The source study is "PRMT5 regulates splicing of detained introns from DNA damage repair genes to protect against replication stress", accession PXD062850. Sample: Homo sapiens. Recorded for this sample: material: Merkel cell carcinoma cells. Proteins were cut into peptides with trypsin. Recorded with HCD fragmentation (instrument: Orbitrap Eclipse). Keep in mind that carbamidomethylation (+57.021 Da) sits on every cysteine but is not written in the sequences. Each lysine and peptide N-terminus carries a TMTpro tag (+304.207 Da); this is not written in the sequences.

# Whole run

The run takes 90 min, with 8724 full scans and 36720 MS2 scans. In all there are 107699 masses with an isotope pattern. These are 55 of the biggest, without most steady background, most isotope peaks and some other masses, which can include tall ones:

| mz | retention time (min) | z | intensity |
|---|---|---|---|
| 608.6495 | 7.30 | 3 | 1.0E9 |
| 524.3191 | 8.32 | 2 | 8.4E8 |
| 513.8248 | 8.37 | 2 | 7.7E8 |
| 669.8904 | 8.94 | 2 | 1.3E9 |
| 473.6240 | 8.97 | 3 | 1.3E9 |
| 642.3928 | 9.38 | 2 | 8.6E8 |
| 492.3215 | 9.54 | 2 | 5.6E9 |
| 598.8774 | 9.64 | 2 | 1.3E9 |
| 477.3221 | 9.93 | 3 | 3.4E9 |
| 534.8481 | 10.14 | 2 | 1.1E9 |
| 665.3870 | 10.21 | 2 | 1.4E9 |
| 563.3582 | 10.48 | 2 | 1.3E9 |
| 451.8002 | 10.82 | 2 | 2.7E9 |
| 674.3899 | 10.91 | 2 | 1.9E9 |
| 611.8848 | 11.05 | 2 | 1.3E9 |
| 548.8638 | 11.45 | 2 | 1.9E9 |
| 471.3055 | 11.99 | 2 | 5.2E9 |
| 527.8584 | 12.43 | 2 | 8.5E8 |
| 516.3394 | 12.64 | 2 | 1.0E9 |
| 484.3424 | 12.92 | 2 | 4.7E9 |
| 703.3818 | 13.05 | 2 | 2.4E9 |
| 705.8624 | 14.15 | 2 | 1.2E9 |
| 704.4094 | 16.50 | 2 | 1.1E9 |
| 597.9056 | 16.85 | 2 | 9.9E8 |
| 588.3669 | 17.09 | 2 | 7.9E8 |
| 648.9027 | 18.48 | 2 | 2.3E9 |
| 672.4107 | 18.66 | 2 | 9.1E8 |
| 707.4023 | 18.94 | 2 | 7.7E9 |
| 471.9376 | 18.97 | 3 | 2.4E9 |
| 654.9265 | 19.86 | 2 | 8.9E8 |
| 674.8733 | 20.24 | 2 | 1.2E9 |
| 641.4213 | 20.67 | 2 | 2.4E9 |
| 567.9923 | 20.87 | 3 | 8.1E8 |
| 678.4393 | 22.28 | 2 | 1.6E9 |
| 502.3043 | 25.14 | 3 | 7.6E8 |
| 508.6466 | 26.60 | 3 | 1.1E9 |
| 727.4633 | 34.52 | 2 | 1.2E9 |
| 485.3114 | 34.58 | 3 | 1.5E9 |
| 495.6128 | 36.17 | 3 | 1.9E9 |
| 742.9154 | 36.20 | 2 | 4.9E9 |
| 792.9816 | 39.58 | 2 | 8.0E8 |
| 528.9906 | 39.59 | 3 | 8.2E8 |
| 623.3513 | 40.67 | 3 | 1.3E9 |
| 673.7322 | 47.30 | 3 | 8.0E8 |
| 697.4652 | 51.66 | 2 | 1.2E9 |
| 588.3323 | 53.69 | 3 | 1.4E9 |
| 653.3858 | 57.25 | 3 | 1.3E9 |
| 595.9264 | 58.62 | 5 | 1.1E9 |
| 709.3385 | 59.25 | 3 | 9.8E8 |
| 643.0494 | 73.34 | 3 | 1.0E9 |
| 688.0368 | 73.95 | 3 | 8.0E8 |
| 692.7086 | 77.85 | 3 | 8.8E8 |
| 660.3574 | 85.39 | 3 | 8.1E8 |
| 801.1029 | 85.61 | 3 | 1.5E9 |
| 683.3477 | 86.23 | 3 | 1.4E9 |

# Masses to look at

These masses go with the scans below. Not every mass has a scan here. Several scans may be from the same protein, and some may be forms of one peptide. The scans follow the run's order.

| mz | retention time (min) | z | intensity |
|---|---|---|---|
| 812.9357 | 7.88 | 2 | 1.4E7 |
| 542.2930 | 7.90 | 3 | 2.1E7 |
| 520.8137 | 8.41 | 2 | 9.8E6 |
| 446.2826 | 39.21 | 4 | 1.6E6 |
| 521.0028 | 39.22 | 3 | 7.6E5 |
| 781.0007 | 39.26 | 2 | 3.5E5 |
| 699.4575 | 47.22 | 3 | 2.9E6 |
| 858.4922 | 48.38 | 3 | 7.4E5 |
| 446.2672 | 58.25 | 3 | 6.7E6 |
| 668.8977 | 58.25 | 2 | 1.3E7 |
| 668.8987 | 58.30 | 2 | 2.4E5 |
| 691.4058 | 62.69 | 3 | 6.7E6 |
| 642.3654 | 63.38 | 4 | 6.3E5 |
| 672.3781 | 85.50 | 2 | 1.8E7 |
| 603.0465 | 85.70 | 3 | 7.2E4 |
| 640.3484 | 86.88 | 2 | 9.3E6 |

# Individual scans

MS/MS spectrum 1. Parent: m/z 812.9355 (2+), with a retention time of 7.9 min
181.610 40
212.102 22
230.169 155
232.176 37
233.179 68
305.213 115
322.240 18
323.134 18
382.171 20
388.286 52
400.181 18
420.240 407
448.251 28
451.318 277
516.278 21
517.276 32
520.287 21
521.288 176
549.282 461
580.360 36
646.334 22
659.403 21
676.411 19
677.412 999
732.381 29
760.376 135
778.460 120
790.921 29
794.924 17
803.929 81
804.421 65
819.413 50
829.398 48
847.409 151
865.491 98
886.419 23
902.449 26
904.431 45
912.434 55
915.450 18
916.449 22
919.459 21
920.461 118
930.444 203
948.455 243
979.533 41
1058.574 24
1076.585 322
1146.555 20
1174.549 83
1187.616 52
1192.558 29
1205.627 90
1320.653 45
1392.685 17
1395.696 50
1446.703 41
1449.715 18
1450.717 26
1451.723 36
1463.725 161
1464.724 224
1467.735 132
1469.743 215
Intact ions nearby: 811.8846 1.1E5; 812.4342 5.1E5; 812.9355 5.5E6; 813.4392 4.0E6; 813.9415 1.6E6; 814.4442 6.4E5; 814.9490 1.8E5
Possible identities:
1. DEPNSTPEK - 99%
Ions assigned: 677.412 y3, 549.282 b2, 420.240 b1, 1076.585 y7, 451.318 y1, 948.455 b6, 930.444 b6-H2O, 521.288 a2, 847.409 b5, 760.376 b4, 778.460 y4, 920.461 a6, 305.213 tag ion, 865.491 y5, 1205.627 y8, 1174.549 b8, 803.929 precursor-H2O^2, 804.421 precursor-NH3^2, 1187.616 y8-H2O, 819.413 a5, 829.398 b5-H2O, 979.533 y6, 580.360 y2, 732.381 a4, 1058.574 y7-H2O, 212.102 internal-PN, 646.334 b3, 659.403 y3-H2O, 1146.555 a8, 400.181 internal-PNST

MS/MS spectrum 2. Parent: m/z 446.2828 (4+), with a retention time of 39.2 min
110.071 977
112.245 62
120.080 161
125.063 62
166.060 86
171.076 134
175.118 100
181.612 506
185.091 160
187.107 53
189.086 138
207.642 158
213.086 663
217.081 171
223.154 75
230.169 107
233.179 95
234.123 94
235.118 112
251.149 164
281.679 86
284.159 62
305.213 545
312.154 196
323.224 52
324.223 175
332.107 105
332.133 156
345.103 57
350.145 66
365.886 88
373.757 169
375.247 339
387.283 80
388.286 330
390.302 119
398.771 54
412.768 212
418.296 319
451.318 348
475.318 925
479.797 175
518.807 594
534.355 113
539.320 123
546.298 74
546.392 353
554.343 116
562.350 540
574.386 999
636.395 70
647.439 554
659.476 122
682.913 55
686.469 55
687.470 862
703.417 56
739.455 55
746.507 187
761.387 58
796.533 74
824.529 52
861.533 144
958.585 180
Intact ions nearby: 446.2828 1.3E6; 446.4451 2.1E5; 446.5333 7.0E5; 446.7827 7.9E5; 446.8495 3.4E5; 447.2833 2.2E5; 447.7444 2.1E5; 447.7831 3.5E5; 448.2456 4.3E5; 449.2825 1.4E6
Possible identities:
1. LGVLHPDVIT(-h2o)K - 90%
Ions assigned: 574.386 b3, 110.071 immonium H, 475.318 b2, 687.470 b4, 213.086 internal-PD, 518.807 b7^2, 647.439 y3, 305.213 tag ion, 546.392 a3, 451.318 y1, 418.296 b1, 412.768 b5^2, 312.154 internal-PDV, 746.507 y4, 958.585 y6, 324.223 y3^2, 479.797 y6^2, 373.757 y4^2, 251.149 internal-LH, 185.091 internal-PD-CO, 861.533 y5, 539.320 y7-H2O^2, 659.476 a4, 390.302 a1, 534.355 y2, 235.118 internal-HP, 365.886 y7^3, 223.154 internal-LH-CO, 796.533 a5, 350.145 internal-HPD, 682.913 y10^2, 824.529 b5

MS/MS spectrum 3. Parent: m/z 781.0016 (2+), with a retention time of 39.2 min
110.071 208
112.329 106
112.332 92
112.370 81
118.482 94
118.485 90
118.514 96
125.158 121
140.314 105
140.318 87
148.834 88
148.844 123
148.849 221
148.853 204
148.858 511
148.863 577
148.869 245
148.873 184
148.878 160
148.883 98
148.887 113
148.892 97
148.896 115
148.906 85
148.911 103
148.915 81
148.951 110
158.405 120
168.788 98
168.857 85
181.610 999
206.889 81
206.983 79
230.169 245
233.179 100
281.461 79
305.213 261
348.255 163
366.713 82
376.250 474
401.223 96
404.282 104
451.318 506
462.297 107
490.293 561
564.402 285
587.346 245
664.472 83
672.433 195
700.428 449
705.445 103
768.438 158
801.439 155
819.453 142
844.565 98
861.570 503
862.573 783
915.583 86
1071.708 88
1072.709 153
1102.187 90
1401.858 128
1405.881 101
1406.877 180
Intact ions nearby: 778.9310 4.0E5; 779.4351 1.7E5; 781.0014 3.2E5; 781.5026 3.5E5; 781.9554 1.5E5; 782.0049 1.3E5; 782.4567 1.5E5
Possible identities:
1. ANPIPTVLK - 99%
Ions assigned: 490.293 b2, 451.318 y1, 861.570 y5, 376.250 b1, 700.428 b4, 564.402 y2, 305.213 tag ion, 587.346 b3, 672.433 a4, 348.255 a1, 462.297 a2, 1071.708 y7

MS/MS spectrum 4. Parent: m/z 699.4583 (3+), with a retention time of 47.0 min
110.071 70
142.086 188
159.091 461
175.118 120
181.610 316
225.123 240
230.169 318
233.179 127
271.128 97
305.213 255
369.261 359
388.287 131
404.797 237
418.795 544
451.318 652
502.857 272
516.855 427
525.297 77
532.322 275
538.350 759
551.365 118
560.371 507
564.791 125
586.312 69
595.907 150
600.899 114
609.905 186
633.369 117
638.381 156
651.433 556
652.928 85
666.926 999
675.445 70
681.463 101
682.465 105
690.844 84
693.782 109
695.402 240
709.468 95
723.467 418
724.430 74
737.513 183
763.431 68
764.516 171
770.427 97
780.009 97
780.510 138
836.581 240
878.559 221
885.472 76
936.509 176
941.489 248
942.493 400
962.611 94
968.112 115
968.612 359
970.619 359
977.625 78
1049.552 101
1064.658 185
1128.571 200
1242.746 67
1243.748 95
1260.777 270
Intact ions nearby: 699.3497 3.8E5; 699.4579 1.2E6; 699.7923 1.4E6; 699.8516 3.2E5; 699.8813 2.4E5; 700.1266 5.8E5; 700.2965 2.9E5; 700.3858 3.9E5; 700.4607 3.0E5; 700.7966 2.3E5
Possible identities:
1. KVPVSVNLLSK - 99%
Ions assigned: 666.926 b7^2, 538.350 y2, 451.318 y1, 651.433 y3, 418.795 b2^2, 560.371 b5^2, 516.855 b4^2, 723.467 b8^2, 369.261 b1^2, 1260.777 y9, 305.213 tag ion, 836.581 b2, 878.559 y5, 609.905 b6^2, 1064.658 y7, 737.513 b1, 764.516 y4, 780.510 b9^2+i, 551.365 b5-H2O^2, 600.899 b6-H2O^2, 693.782 precursor-NH3^3, 780.009 b9^2, 1243.748 y9-NH3, 977.625 y6
Apparently also in the isolation window: GYLGPEQLPDCLK [z=3] - 525.297 b2, 638.381 b3, 695.402 b4, 724.430 y3, 936.509 y5, 1049.552 b7

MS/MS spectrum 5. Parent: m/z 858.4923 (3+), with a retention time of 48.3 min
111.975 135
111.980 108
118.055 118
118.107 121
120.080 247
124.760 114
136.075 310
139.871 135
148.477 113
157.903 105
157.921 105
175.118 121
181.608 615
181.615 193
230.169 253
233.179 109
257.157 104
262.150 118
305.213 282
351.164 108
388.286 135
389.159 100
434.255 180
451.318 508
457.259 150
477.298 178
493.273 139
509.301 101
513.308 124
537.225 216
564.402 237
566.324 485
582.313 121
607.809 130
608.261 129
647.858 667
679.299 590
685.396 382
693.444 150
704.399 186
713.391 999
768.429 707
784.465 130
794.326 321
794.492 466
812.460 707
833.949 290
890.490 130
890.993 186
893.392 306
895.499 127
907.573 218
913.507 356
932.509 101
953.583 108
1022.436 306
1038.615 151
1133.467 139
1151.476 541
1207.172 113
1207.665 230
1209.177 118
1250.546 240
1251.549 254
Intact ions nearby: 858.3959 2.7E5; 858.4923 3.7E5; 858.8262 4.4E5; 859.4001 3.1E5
Possible identities:
1. ESKPEDIQMITELK - 99%
Ions assigned: 768.429 b8^2, 647.858 b6^2, 451.318 y1, 794.492 y4, 833.949 b9^2, 305.213 tag ion, 564.402 y2, 907.573 y5, 704.399 b7^2, 890.993 b10^2+i, 434.255 b1, 477.298 b3^2, 1038.615 y6, 693.444 y3, 890.490 b10^2, 953.583 b3, 932.509 b11-NH3^2

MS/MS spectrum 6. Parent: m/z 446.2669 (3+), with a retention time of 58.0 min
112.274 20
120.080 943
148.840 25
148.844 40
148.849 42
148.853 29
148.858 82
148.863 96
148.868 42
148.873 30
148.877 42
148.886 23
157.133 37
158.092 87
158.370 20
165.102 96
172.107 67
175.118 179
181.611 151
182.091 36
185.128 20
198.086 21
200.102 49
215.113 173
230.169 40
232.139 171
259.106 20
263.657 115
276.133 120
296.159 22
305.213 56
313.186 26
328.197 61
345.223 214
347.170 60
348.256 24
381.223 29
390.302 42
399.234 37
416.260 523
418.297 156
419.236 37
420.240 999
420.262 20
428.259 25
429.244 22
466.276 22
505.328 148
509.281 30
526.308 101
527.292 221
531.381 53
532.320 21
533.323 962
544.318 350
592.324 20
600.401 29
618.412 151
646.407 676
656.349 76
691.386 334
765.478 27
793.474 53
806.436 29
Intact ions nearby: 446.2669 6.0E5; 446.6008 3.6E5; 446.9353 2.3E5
Possible identities:
1. DLLFQALGR - 99%
Ions assigned: 420.240 b1, 533.323 b2, 120.080 immonium F, 646.407 b3, 416.260 y4, 544.318 y5, 691.386 y6, 527.292 y5-NH3, 345.223 y3, 175.118 y1, 215.113 y2-NH3, 232.139 y2, 618.412 a3, 505.328 a2, 276.133 internal-FQ, 158.092 y1-NH3, 172.107 internal-QA-CO, 328.197 y3-NH3, 347.170 internal-FQA, 305.213 tag ion, 793.474 b4, 200.102 internal-QA, 157.133 internal-AL-CO, 399.234 y4-NH3, 765.478 a4, 313.186 internal-QAL, 185.128 internal-AL

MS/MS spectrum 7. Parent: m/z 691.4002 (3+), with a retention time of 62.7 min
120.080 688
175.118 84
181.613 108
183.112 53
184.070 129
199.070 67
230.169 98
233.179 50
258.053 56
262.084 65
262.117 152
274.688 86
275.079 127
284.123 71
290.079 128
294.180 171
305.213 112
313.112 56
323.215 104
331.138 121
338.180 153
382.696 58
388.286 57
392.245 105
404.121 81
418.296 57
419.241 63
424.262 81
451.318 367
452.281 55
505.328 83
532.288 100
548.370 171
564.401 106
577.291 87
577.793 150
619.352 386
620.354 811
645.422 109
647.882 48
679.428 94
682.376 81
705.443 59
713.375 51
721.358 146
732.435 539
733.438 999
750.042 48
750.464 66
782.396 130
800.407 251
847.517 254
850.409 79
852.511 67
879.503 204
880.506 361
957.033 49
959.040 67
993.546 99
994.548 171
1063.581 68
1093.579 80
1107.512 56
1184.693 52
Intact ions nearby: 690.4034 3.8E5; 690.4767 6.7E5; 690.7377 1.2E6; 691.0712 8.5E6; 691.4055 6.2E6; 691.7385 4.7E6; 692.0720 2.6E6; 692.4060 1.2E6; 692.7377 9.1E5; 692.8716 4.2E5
Possible identities:
1. FSSSSPLTLPADLK via the M+1 peak - 99%
Ions assigned: 733.438 y4-NH3, 120.080 immonium F, 451.318 y1, 847.517 y5, 800.407 b5, 782.396 b5-H2O, 305.213 tag ion, 564.401 y2, 679.428 y3, 424.262 y5^2, 1093.579 b8-H2O, 284.123 internal-PAD, 750.464 y4, 452.281 b1, 713.375 b4

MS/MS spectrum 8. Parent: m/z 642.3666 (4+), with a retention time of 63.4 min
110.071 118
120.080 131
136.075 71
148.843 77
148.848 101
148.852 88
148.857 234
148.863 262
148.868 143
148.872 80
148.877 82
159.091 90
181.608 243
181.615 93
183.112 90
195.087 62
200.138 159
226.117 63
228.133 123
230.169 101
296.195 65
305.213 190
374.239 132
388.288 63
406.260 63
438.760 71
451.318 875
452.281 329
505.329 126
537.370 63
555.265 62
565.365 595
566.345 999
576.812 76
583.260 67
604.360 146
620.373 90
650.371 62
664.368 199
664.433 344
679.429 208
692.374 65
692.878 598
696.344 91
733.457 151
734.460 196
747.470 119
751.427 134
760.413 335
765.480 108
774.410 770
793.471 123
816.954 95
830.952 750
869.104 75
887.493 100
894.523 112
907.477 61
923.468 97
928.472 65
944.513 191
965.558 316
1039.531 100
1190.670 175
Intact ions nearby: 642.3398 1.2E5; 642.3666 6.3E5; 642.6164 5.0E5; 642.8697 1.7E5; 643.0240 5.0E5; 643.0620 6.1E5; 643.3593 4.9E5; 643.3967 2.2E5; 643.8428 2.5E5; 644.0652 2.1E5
Possible identities:
1. FIVTEAPQHGYLLNLDK - 99%
Ions assigned: 566.345 y2, 451.318 y1, 774.410 b11^2, 830.952 b12^2, 692.878 b10^2, 565.365 b2, 664.433 b3, 452.281 b1, 965.558 b6, 679.429 y3, 664.368 b9^2, 944.513 b14^2, 305.213 tag ion, 1190.670 b8, 200.138 internal-LN-CO, 120.080 immonium F, 793.471 y4, 228.133 internal-LN, 747.470 b4-H2O, 110.071 immonium H, 894.523 b5, 765.480 b4, 887.493 b13^2, 696.344 internal-PQHGYL, 136.075 immonium Y, 583.260 internal-PQHGY, 226.117 internal-PQ, 537.370 a2, 195.087 internal-HG

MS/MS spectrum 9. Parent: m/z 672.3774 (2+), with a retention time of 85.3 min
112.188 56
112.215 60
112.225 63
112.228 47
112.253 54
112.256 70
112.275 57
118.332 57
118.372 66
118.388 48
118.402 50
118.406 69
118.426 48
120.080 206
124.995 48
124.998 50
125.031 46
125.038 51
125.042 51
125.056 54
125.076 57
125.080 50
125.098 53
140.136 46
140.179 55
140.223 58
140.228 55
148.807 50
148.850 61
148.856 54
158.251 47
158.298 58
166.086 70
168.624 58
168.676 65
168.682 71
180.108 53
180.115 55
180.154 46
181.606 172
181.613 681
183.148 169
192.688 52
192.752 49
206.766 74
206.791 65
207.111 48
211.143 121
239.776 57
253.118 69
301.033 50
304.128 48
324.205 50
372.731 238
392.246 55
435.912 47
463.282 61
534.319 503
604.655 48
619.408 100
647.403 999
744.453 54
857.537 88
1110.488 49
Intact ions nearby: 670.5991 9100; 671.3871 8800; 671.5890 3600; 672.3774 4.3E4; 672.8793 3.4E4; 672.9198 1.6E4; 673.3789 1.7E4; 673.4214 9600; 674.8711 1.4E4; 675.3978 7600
Possible identities:
1. SAALPIFSSF - 99%
Ions assigned: 647.403 b4, 534.319 b3, 120.080 immonium F, 619.408 a4, 857.537 b6, 166.086 y1, 253.118 y2, 463.282 b2, 392.246 b1, 744.453 b5

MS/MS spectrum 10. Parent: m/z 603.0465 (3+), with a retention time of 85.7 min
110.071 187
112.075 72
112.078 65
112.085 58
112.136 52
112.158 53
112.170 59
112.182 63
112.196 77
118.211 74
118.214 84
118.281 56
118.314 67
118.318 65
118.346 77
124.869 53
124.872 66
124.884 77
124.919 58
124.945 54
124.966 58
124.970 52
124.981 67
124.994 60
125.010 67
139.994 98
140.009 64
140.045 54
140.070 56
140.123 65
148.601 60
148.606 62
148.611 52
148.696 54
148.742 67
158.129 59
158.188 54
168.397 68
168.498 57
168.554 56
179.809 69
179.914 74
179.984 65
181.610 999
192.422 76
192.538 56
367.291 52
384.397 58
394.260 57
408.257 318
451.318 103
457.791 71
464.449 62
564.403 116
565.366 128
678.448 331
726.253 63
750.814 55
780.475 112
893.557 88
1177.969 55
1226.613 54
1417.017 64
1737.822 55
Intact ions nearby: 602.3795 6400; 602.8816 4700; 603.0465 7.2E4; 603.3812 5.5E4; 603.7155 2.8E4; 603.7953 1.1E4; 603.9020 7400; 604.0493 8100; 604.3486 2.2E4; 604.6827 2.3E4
Possible identities:
1. IFLHVLSELK - 99%
Ions assigned: 678.448 b3, 408.257 b4^2, 110.071 immonium H, 565.366 b2, 564.403 y2, 780.475 y4, 451.318 y1, 893.557 y5, 457.791 b5^2

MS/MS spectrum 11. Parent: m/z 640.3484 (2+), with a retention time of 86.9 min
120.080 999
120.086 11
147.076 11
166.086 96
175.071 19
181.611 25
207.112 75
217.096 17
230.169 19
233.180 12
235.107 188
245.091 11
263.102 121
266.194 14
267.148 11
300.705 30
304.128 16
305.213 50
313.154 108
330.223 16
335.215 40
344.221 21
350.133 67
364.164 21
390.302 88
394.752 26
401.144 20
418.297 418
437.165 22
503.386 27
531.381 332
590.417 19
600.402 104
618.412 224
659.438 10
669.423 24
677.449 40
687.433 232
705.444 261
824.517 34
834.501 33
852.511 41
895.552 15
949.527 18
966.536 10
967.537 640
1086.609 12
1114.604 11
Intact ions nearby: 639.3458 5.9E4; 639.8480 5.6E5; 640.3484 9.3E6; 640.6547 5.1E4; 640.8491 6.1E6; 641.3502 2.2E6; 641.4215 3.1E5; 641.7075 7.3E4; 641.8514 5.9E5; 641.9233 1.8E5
Possible identities:
1. LLSSFDFF - 99%
Ions assigned: 120.080 immonium F, 967.537 b6, 418.297 b1, 531.381 b2, 705.444 b4, 687.433 b4-H2O, 618.412 b3, 235.107 internal-SF, 263.102 internal-FD, 313.154 y2, 600.402 b3-H2O, 166.086 y1, 390.302 a1, 207.112 internal-SF-CO, 350.133 internal-SFD, 305.213 tag ion, 852.511 b5, 677.449 a4, 824.517 a5, 834.501 b5-H2O, 503.386 a2, 437.165 internal-SSFD, 590.417 a3, 175.071 internal-SS, 949.527 b6-H2O, 217.096 internal-SF-H2O, 1086.609 a7, 1114.604 b7, 147.076 internal-SS-CO

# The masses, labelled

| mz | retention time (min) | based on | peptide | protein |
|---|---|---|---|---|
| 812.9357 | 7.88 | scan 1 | DEPNSTPEK | RSL1D1 |
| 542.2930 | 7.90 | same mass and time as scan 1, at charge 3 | DEPNSTPEK | RSL1D1 |
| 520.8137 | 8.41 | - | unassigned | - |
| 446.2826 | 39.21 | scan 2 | LGVLHPDVIT(-h2o)K | FARSB |
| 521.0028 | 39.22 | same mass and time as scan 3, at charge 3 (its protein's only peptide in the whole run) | ANPIPTVLK | GPANK1 (rests on one peptide) |
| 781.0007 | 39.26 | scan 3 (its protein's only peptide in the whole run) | ANPIPTVLK | GPANK1 (rests on one peptide) |
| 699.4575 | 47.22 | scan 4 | KVPVSVNLLSK | RSL1D1 |
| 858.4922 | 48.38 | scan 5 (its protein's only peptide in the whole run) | ESKPEDIQMITELK | FAM184A (rests on one peptide) |
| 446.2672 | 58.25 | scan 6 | DLLFQALGR | FARSB |
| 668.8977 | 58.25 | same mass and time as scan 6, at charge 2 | DLLFQALGR | FARSB |
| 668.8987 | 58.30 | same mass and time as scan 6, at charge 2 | DLLFQALGR | FARSB |
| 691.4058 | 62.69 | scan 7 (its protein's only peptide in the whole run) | FSSSSPLTLPADLK via the M+1 peak | TTC3 (rests on one peptide) |
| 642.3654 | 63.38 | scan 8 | FIVTEAPQHGYLLNLDK | FREM2 |
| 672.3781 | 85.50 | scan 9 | SAALPIFSSF | RSL1D1 |
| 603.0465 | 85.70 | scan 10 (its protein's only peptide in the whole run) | IFLHVLSELK | TTC3 (rests on one peptide) |
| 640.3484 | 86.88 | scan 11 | LLSSFDFF | RSL1D1 |

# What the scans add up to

- Scans 1, 4, 9 and 11: 4 peptides of Ribosomal L1 domain-containing protein 1 (RSL1D1, O76021). These scans cover residues 101-109, 148-155, 178-188 and 258-267 of its 490 residues.
- Scans 2 and 6: 2 peptides of Phenylalanine--tRNA ligase beta subunit (FARSB, Q9NSD9). These scans cover residues 9-17 and 561-571 of its 589 residues.
- Scans 7 and 10: 2 peptides of E3 ubiquitin-protein ligase TTC3 (TTC3, P53804). These scans cover residues 452-465 and 888-897 of its 2025 residues.